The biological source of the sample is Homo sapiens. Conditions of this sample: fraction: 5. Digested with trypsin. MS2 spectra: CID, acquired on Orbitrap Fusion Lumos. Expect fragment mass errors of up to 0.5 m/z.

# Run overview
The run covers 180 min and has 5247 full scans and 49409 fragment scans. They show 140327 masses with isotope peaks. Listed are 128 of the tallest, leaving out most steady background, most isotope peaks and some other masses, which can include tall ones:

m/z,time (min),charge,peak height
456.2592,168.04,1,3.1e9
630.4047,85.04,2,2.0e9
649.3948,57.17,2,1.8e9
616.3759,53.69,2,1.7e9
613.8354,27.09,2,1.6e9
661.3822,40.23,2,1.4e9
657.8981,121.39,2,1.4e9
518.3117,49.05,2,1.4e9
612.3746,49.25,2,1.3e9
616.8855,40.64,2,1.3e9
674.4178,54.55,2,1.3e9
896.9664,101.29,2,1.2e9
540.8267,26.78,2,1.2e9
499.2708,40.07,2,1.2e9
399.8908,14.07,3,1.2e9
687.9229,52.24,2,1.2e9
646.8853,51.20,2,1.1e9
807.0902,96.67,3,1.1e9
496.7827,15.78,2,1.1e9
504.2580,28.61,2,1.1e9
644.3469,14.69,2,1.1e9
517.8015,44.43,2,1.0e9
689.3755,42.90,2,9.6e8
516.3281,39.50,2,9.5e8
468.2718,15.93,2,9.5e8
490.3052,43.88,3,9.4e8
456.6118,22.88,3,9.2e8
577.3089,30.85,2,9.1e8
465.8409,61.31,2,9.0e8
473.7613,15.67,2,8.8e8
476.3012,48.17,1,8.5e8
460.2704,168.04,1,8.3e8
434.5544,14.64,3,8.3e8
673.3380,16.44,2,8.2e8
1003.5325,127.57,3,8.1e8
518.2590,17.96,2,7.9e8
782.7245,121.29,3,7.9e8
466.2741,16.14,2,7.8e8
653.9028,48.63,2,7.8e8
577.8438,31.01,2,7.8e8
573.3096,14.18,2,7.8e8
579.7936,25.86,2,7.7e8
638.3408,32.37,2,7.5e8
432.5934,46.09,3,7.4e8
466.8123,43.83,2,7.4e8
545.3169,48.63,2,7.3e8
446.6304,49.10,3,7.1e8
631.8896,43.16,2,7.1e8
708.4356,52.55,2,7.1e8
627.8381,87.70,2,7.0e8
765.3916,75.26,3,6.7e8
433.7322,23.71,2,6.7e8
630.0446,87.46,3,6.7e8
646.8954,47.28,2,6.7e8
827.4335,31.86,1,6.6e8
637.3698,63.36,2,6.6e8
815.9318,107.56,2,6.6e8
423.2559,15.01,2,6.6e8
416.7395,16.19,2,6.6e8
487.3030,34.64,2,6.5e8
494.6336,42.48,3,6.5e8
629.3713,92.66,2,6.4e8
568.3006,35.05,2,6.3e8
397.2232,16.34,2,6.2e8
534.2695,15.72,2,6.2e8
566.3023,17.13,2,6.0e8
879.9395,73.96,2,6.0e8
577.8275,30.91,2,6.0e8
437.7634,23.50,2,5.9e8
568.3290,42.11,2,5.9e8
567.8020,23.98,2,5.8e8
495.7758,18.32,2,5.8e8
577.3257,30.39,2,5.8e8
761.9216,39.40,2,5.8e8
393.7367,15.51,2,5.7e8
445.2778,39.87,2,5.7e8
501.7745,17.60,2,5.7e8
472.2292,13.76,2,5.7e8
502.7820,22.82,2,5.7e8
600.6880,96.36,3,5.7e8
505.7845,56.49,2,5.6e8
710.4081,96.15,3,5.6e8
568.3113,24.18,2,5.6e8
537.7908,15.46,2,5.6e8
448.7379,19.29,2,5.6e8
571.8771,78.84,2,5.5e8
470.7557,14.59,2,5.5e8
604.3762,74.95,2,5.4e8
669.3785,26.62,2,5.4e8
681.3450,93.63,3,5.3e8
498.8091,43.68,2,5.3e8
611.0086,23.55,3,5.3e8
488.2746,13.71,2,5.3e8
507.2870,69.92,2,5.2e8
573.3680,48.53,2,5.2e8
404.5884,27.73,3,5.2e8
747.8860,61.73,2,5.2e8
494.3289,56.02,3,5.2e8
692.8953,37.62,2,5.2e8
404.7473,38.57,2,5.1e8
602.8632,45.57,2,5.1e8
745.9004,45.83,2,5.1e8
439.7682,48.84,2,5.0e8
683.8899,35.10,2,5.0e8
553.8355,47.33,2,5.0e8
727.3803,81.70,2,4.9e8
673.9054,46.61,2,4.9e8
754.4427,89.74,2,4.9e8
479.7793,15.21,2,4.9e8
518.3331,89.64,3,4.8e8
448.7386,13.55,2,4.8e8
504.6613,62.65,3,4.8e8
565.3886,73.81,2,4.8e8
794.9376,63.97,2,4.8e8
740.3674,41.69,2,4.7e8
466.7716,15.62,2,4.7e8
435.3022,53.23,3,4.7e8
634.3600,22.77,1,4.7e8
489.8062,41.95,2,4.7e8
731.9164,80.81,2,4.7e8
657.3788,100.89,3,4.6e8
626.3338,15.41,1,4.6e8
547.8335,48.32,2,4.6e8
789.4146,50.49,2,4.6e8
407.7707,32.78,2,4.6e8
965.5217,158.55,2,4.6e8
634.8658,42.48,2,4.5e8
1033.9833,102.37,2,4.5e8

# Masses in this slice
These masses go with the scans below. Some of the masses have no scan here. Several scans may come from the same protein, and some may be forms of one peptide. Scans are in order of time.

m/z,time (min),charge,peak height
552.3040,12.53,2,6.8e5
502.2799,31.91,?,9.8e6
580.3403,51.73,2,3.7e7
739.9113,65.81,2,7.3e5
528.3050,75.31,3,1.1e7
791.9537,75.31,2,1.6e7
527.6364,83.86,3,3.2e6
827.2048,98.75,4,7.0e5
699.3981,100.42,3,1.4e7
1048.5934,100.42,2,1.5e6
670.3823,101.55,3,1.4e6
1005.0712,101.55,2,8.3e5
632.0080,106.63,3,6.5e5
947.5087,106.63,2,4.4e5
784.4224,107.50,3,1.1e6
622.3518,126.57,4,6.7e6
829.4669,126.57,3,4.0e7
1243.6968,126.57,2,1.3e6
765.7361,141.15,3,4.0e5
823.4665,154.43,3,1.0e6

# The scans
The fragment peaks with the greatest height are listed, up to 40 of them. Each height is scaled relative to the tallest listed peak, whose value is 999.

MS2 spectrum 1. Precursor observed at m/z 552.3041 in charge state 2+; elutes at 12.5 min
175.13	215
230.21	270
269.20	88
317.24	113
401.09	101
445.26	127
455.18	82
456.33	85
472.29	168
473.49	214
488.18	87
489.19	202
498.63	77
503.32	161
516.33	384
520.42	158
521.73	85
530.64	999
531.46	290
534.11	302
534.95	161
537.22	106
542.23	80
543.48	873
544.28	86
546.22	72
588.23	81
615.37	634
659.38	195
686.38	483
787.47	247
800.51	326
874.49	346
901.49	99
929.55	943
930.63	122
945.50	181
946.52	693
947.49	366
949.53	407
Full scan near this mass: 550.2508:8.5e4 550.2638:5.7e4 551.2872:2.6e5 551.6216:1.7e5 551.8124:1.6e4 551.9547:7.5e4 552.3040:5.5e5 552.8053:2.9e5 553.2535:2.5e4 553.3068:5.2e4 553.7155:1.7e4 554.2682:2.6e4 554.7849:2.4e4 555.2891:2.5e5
Candidates:
- (tmt)-SQAVANER (firm, 99%)
From: Polypeptide N-acetylgalactosaminyltransferase 5 (GALNT5, Q7Z7M9)
Ion assignments: 175.13 -> y1, 317.24 -> b1, 445.26 -> b2, 472.29 -> y4-NH3, 488.18 -> a3, 489.19 -> y4, 516.33 -> b3, 543.48 -> precursor-H2O^2, 588.23 -> y5, 615.37 -> b4, 659.38 -> y6, 686.38 -> b5, 787.47 -> y7, 800.51 -> b6, 901.49 -> a7, 929.55 -> b7, 930.63 -> b7 iso1

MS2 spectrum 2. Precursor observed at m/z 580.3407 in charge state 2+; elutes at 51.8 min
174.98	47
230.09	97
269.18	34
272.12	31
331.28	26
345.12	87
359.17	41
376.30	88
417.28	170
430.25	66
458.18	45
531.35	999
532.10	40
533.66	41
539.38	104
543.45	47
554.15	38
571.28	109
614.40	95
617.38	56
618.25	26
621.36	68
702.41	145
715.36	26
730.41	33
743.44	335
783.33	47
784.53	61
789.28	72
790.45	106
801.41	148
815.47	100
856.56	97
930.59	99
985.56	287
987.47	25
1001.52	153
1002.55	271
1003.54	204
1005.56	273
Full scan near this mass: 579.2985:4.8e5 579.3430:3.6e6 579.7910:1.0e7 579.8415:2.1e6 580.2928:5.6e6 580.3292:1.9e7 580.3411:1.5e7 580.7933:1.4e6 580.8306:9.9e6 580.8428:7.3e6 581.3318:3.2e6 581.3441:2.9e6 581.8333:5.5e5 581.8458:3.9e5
Candidates: unassigned

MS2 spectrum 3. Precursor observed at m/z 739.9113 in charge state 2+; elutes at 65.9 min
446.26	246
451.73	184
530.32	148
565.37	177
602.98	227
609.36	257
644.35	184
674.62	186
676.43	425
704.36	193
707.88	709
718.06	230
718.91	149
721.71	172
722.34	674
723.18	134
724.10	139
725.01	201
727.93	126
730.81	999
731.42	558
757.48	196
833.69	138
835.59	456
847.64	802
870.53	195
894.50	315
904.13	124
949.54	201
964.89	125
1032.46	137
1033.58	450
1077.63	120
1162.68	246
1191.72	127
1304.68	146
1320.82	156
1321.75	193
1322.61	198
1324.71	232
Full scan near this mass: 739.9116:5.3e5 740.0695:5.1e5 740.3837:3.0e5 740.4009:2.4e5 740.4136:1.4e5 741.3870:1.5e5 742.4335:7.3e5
Candidates:
- (tmt)-SEYLLNQNLR (firm, 99%)
From: SCL-interrupting locus protein (STIL, Q15468)
Ion assignments: 446.26 -> b2, 530.32 -> y4, 609.36 -> b3, 644.35 -> y5, 704.36 -> b4-H2O, 722.34 -> b4, 723.18 -> b4 iso1, 730.81 -> precursor-H2O^2, 757.48 -> y6, 835.59 -> b5, 870.53 -> y7, 949.54 -> b6, 1033.58 -> y8, 1077.63 -> b7, 1162.68 -> y9, 1191.72 -> b8, 1304.68 -> b9

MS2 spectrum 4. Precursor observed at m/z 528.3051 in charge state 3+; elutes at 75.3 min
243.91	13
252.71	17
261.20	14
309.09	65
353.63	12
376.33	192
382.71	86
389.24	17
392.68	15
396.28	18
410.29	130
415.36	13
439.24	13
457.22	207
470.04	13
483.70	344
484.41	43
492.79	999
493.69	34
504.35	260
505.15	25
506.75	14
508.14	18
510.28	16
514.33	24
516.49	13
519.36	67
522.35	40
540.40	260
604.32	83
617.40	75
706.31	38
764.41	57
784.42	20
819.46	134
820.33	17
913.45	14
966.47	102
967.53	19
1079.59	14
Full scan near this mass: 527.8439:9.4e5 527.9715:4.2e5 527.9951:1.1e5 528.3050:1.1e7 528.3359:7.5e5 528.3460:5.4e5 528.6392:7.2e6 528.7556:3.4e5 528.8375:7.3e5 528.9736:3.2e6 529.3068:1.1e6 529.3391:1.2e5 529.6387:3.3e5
Candidates:
- (tmt)-ANSM(ox)GLFLQK(tmt) (firm, 99%)
From: Squalene synthase (FDFT1, P37268)
Ion assignments: 309.09 -> y3^2, 376.33 -> y1, 382.71 -> y4^2, 410.29 -> b6^2, 483.70 -> b7^2, 504.35 -> y2, 522.35 -> precursor-H2O^3, 540.40 -> b8^2, 604.32 -> b9^2, 617.40 -> y3, 706.31 -> b5, 764.41 -> y4, 819.46 -> b6, 820.33 -> b6 iso1, 966.47 -> b7, 967.53 -> b7 iso1, 1079.59 -> b8

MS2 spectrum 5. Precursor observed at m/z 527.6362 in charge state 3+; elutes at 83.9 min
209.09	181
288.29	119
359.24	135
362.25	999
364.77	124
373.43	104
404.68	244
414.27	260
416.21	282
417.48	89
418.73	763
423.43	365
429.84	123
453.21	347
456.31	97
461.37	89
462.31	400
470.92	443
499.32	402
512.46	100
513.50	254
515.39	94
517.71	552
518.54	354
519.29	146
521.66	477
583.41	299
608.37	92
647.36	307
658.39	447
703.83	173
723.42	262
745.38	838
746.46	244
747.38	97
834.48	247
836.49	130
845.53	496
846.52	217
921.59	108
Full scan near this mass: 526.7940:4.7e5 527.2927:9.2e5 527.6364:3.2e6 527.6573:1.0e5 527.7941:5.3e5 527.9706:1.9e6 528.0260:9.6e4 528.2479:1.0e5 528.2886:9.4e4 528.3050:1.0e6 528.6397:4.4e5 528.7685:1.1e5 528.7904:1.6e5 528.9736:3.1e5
Candidates:
- (tmt)-HGLADLSELQLR (firm, 99%)
From: Probable E3 ubiquitin-protein ligase HERC1 (HERC1, Q15751)
Ion assignments: 288.29 -> y2, 362.25 -> b5^2, 373.43 -> y6^2, 416.21 -> y3, 418.73 -> b6^2, 429.84 -> y7^2, 453.21 -> b7-H2O^2, 462.31 -> b7^2, 517.71 -> b8-H2O^2, 521.66 -> precursor-H2O^3, 583.41 -> b9^2, 608.37 -> b4, 647.36 -> b10^2, 658.39 -> y5, 703.83 -> b11^2, 723.42 -> b5, 745.38 -> y6, 746.46 -> y6 iso1, 836.49 -> b6

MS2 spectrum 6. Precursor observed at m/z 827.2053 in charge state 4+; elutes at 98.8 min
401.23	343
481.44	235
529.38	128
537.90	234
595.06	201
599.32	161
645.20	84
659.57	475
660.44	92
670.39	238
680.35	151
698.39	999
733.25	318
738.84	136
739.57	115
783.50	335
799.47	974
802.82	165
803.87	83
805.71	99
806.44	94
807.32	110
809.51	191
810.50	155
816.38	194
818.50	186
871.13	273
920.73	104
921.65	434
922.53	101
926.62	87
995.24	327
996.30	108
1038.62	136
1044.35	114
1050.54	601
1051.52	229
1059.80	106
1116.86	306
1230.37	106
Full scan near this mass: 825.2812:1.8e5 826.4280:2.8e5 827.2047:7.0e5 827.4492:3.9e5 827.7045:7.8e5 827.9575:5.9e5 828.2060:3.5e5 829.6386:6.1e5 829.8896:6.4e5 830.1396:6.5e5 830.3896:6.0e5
Candidates:
- (tmt)-K(tmt)FINLNEFTTYGSEESTK(tmt)PASVR (firm, 99%)
From: Mediator of RNA polymerase II transcription subunit 24 (MED24, O75448)
Ion assignments: 481.44 -> b4^2, 529.38 -> y5, 537.90 -> b5^2 or y8^2, 595.06 -> b6^2, 659.57 -> b7^2, 733.25 -> b8^2, 738.84 -> y12^2 or y18-H2O^3, 783.50 -> b9^2, 871.13 -> y14^2, 921.65 -> y15^2, 926.62 -> b18^3, 995.24 -> y16^2, 1059.80 -> y17^2, 1116.86 -> b15^2 or y18^2, 1230.37 -> y20^2

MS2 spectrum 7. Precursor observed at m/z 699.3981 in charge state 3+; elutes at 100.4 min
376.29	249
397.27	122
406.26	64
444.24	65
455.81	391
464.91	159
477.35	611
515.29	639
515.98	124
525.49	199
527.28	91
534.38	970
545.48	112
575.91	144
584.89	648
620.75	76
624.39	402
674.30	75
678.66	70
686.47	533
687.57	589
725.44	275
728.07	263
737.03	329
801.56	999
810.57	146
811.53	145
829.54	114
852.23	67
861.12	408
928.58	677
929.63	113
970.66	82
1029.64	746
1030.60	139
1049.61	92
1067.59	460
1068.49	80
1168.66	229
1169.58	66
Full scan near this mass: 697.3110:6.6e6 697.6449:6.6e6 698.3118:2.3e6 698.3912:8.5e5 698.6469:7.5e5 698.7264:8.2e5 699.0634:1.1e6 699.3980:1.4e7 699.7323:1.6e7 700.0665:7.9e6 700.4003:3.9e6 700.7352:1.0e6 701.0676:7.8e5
Candidates:
- (tmt)-AIINSTVTPNMTFTK(tmt) (firm, 99%)
From: Homer protein homolog 3 (HOMER3, Q9NSC5)
Ion assignments: 376.29 -> y1, 397.27 -> b2-NH3, 455.81 -> b7-H2O^2, 464.91 -> b7^2, 477.35 -> y2, 515.29 -> b8^2, 525.49 -> y7-H2O^2, 527.28 -> b3, 534.38 -> y7^2, 575.91 -> y8-H2O^2, 584.89 -> y8^2, 620.75 -> b10^2, 624.39 -> y3, 686.47 -> b11^2, 725.44 -> y4, 728.07 -> b12-H2O^2, 737.03 -> b12^2, 801.56 -> b13-H2O^2 or a6, 810.57 -> b13^2, 829.54 -> b6, 852.23 -> b14-H2O^2, 861.12 -> b14^2, 928.58 -> b7, 929.63 -> b7 iso1, 970.66 -> y6, 1029.64 -> b8, 1030.60 -> b8 iso1, 1049.61 -> y7-H2O, 1067.59 -> y7, 1068.49 -> y7 iso1, 1168.66 -> y8, 1169.58 -> y8 iso1

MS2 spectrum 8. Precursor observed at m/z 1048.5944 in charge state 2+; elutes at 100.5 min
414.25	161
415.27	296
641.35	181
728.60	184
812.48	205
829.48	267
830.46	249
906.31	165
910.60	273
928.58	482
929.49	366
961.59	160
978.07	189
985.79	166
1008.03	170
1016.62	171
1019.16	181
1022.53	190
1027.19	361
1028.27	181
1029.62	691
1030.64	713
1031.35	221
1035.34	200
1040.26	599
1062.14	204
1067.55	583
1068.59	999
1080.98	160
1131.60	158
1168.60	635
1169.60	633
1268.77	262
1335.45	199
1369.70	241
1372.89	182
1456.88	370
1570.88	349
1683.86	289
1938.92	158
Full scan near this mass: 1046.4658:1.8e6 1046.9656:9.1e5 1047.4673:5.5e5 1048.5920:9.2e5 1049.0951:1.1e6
The same neutral mass as scan 7, in a different charge state and at about the same time. Recurring here: that scan's b6, b7, b8, y7 and y8.
Candidates:
- (tmt)-AIINSTVTPNMTFTK(tmt) (good, 90%)
From: Homer protein homolog 3 (HOMER3, Q9NSC5)
Ion assignments: 414.25 -> b2, 641.35 -> b4, 728.60 -> y11^2 or b5, 812.48 -> b6-NH3, 829.48 -> b6, 910.60 -> b7-H2O, 928.58 -> b7, 929.49 -> b7 iso1, 1029.62 -> b8, 1067.55 -> y7, 1168.60 -> y8

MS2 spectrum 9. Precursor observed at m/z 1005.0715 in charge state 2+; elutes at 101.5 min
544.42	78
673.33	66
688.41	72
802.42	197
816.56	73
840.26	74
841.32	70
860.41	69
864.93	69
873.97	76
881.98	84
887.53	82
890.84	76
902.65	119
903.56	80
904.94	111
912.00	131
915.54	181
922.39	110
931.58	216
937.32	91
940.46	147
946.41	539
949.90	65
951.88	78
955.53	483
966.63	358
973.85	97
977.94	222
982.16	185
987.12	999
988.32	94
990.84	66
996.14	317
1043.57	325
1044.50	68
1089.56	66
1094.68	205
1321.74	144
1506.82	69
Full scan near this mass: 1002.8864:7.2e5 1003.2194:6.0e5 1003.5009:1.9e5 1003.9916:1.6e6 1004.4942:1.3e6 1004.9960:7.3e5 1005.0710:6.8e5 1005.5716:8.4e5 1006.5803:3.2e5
Candidates:
- (tmt)-SGENANIQPNIQLILR (good, 90%)
From: Mediator of RNA polymerase II transcription subunit 24 (MED24, O75448)
Ion assignments: 688.41 -> b5, 802.42 -> b6, 887.53 -> a7, 915.54 -> b7, 966.63 -> y8, 996.14 -> precursor-H2O^2, 1043.57 -> b8, 1044.50 -> b8 iso1, 1094.68 -> y9, 1321.74 -> y11, 1506.82 -> y13

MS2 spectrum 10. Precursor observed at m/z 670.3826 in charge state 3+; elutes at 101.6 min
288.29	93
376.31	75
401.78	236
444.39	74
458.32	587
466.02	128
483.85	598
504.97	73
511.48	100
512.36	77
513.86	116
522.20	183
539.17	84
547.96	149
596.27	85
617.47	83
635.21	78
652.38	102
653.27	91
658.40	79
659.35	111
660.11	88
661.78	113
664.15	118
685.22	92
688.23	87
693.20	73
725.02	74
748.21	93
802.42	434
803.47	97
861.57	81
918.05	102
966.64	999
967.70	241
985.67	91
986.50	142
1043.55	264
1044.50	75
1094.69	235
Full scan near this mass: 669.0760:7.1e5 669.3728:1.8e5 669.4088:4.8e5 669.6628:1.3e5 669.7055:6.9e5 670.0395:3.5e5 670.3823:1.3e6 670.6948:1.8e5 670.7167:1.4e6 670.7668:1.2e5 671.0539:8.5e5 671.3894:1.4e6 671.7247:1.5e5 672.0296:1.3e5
The same neutral mass as scan 9, in a different charge state and at about the same time. The peaks in common include that scan's b6, b8, y8 and y9.
Candidates:
- (tmt)-SGENANIQPNIQLILR (good, 90%)
From: Mediator of RNA polymerase II transcription subunit 24 (MED24, O75448)
Ion assignments: 288.29 -> y2, 401.78 -> b6^2, 458.32 -> b7^2, 483.85 -> y8^2, 522.20 -> b8^2, 547.96 -> y9^2, 617.47 -> b4, 661.78 -> y11^2, 802.42 -> b6, 803.47 -> b6 iso1, 861.57 -> b14^2, 918.05 -> b15^2, 966.64 -> y8, 967.70 -> y8 iso1, 1043.55 -> b8, 1044.50 -> b8 iso1, 1094.69 -> y9

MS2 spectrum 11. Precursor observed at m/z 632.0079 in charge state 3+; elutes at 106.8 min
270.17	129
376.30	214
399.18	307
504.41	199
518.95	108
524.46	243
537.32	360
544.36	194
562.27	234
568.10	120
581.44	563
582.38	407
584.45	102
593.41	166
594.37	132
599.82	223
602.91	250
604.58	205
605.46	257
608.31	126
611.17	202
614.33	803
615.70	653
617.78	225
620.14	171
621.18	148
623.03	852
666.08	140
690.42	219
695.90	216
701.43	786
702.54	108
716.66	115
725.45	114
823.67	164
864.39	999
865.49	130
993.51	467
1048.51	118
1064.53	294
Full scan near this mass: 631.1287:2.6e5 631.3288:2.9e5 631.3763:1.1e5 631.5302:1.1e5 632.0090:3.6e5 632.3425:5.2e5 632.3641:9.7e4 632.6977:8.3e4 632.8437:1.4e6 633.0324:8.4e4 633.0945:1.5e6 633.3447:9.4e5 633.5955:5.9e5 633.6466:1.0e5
Candidates:
- (tmt)-YPMPQNLMWQK(tmt) (good, 90%)
From: Kelch-like protein 11 (KLHL11, Q9NVR0)
Ion assignments: 376.30 -> y1, 504.41 -> y2, 537.32 -> b7^2, 593.41 -> a3, 602.91 -> b8^2, 690.42 -> y3, 695.90 -> b9^2, 1048.51 -> y6

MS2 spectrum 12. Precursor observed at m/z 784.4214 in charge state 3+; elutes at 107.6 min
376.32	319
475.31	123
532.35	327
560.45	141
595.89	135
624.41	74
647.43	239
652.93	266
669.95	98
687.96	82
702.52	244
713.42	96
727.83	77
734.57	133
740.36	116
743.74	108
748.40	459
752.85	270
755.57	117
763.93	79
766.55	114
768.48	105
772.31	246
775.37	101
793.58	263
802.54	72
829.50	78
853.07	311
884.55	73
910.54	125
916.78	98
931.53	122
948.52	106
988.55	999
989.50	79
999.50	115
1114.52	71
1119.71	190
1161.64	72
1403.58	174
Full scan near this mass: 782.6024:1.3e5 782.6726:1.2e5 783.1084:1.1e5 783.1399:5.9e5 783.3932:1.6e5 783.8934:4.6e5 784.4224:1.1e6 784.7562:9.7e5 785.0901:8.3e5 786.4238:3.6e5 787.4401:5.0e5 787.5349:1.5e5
Candidates: unidentified

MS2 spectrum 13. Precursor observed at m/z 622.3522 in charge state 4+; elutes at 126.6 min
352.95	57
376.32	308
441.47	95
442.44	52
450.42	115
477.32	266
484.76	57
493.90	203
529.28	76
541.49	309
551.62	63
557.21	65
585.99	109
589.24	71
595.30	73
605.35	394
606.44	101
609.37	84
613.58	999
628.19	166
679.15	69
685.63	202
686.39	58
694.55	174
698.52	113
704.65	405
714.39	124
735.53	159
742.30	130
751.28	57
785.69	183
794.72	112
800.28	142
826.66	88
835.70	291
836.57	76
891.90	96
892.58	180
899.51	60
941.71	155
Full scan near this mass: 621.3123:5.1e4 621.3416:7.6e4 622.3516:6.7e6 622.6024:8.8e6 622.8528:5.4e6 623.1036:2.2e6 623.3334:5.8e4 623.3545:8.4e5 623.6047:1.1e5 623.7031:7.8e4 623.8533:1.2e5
Candidates:
- (tmt)-EGLGQGQSLEQLEALVQTK(tmt) (firm, 99%)
From: Homer protein homolog 3 (HOMER3, Q9NSC5)
Ion assignments: 352.95 -> y4^2, 376.32 -> y1, 450.42 -> b7^2, 477.32 -> y2, 493.90 -> b8^2, 529.28 -> b3, 541.49 -> b9-H2O^2, 605.35 -> y3, 606.44 -> y3 iso1, 679.15 -> b11^2, 694.55 -> y10^2, 714.39 -> b5, 735.53 -> b12^2, 785.69 -> y12-H2O^2, 794.72 -> y12^2, 826.66 -> b14-H2O^2, 835.70 -> b14^2, 891.90 -> b15^2, 899.51 -> b7, 941.71 -> b16^2

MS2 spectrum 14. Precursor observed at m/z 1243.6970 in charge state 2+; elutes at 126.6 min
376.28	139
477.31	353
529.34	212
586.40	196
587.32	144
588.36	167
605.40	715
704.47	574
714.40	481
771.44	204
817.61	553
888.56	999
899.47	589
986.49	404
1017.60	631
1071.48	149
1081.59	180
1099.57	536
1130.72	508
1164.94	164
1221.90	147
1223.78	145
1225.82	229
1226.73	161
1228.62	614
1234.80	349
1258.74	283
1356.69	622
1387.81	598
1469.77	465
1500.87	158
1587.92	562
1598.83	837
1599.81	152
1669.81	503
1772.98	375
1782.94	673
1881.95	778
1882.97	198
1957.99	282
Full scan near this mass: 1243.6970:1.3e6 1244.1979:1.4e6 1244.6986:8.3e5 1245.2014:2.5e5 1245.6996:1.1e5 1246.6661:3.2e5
Same neutral mass as scan 13, in a different charge state and at about the same time. Shared peaks include that scan's b3, b5, b7, y1, y2 and y3.
Candidates:
- (tmt)-EGLGQGQSLEQLEALVQTK(tmt) (firm, 99%)
From: Homer protein homolog 3 (HOMER3, Q9NSC5)
Ion assignments: 376.28 -> y1, 477.31 -> y2, 529.34 -> b3, 586.40 -> b4, 588.36 -> y3-NH3, 605.40 -> y3, 704.47 -> y4, 714.40 -> b5, 771.44 -> b6, 817.61 -> y5, 888.56 -> y6, 899.47 -> b7, 986.49 -> b8, 1017.60 -> y7, 1081.59 -> b9-H2O, 1099.57 -> b9, 1130.72 -> y8, 1228.62 -> b10, 1234.80 -> precursor-H2O^2, 1258.74 -> y9, 1356.69 -> b11, 1387.81 -> y10, 1469.77 -> b12, 1500.87 -> y11, 1587.92 -> y12, 1598.83 -> b13, 1599.81 -> b13 iso1, 1669.81 -> b14, 1772.98 -> y14, 1782.94 -> b15, 1881.95 -> b16, 1882.97 -> b16 iso1, 1957.99 -> y16

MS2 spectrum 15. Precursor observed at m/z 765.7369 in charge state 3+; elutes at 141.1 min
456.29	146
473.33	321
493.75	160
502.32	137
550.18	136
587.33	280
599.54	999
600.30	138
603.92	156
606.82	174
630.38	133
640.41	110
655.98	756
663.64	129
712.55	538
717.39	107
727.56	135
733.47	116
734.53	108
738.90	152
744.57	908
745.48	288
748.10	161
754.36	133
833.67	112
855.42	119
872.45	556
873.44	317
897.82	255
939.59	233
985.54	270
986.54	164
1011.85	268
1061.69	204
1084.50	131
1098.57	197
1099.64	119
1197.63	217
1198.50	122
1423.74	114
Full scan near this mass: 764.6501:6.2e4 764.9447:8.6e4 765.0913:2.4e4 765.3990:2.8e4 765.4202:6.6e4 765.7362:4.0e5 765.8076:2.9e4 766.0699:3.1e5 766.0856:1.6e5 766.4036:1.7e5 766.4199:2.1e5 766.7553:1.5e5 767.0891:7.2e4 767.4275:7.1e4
Candidates:
- (tmt)-LSFS(ph)PENILIQNQDIVR (good, 85%)
- (tmt)-LS(ph)FSPENILIQNQDIVR (speculative, 15%)
These differ only in where the modification sits.
From: Little elongation complex subunit 1 (ICE1, Q9Y2F5)
Ion assignments for the first candidate: 493.75 -> y8^2 or b7-H3PO4^2, 502.32 -> y4, 550.18 -> y9^2 or b8-H3PO4^2, 599.54 -> b8^2, 606.82 -> b9-H3PO4^2 or y10^2, 630.38 -> y5, 655.98 -> b9^2, 663.64 -> y11^2 or b10-H3PO4^2, 712.55 -> b10^2, 727.56 -> b11-H3PO4^2, 733.47 -> precursor-H3PO4^3, 744.57 -> y6 or b4, 833.67 -> b12^2, 855.42 -> y7-NH3, 872.45 -> y7, 873.44 -> y7 iso1, 897.82 -> b13^2, 985.54 -> y8, 1011.85 -> b15^2 or b16-H3PO4^2, 1084.50 -> b7, 1098.57 -> y9, 1197.63 -> b8, 1198.50 -> b8 iso1, 1423.74 -> b10

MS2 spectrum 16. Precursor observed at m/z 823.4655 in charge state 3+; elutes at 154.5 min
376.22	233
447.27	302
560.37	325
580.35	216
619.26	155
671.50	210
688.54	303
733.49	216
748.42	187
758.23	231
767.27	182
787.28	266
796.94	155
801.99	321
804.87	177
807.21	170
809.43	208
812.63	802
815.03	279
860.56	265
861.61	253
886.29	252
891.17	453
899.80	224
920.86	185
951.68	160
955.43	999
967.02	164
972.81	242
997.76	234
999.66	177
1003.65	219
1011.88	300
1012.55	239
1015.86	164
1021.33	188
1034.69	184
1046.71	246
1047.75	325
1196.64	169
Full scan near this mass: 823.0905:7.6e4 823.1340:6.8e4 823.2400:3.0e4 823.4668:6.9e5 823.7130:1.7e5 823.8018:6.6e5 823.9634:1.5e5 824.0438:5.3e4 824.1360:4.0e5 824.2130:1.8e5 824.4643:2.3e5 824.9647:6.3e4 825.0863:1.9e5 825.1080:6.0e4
Candidates:
- (tmt)-FEELLANLLNEQHQIAK(tmt) (firm, 99%)
From: YY1-associated protein 1 (YY1AP1, Q9H869)
Ion assignments: 376.22 -> y1, 447.27 -> y2, 560.37 -> y3, 580.35 -> b8^2, 671.50 -> y4-NH3, 688.54 -> y4, 748.42 -> b4, 804.87 -> y12^2, 891.17 -> b13^2, 955.43 -> b14^2, 1011.88 -> b15^2, 1046.71 -> y16^2 or b7, 1196.64 -> y8

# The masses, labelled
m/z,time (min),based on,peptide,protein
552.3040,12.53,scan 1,(tmt)-SQAVANER,GALNT5
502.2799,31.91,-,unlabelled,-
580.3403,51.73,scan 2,unlabelled,-
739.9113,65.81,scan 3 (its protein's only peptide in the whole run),(tmt)-SEYLLNQNLR,STIL (rests on one peptide)
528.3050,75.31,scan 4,(tmt)-ANSM(ox)GLFLQK(tmt),FDFT1
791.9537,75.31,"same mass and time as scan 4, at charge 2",(tmt)-ANSM(ox)GLFLQK(tmt),FDFT1
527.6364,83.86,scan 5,(tmt)-HGLADLSELQLR,HERC1
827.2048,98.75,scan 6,(tmt)-K(tmt)FINLNEFTTYGSEESTK(tmt)PASVR,MED24
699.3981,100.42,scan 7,(tmt)-AIINSTVTPNMTFTK(tmt),HOMER3
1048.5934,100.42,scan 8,(tmt)-AIINSTVTPNMTFTK(tmt),HOMER3
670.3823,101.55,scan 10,(tmt)-SGENANIQPNIQLILR,MED24
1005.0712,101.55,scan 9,(tmt)-SGENANIQPNIQLILR,MED24
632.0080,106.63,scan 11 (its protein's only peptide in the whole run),(tmt)-YPMPQNLMWQK(tmt),KLHL11 (rests on one peptide)
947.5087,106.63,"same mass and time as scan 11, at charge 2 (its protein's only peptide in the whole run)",(tmt)-YPMPQNLMWQK(tmt),KLHL11 (rests on one peptide)
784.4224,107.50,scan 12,unlabelled,-
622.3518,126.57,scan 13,(tmt)-EGLGQGQSLEQLEALVQTK(tmt),HOMER3
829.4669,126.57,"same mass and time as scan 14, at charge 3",(tmt)-EGLGQGQSLEQLEALVQTK(tmt),HOMER3
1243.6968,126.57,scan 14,(tmt)-EGLGQGQSLEQLEALVQTK(tmt),HOMER3
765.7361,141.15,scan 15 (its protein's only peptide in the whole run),(tmt)-LSFS(ph)PENILIQNQDIVR (site uncertain),ICE1 (rests on one peptide)
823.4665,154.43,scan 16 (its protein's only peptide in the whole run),(tmt)-FEELLANLLNEQHQIAK(tmt),YY1AP1 (rests on one peptide)

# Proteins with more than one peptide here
- Scans 6, 9 and 10: 2 peptides of Mediator of RNA polymerase II transcription subunit 24 (MED24, O75448). These scans cover residues 397-412 and 467-489 of its 989 residues.
- Scans 7, 8, 13 and 14: 2 peptides of Homer protein homolog 3 (HOMER3, Q9NSC5). These scans cover residues 58-72 and 249-267 of its 361 residues.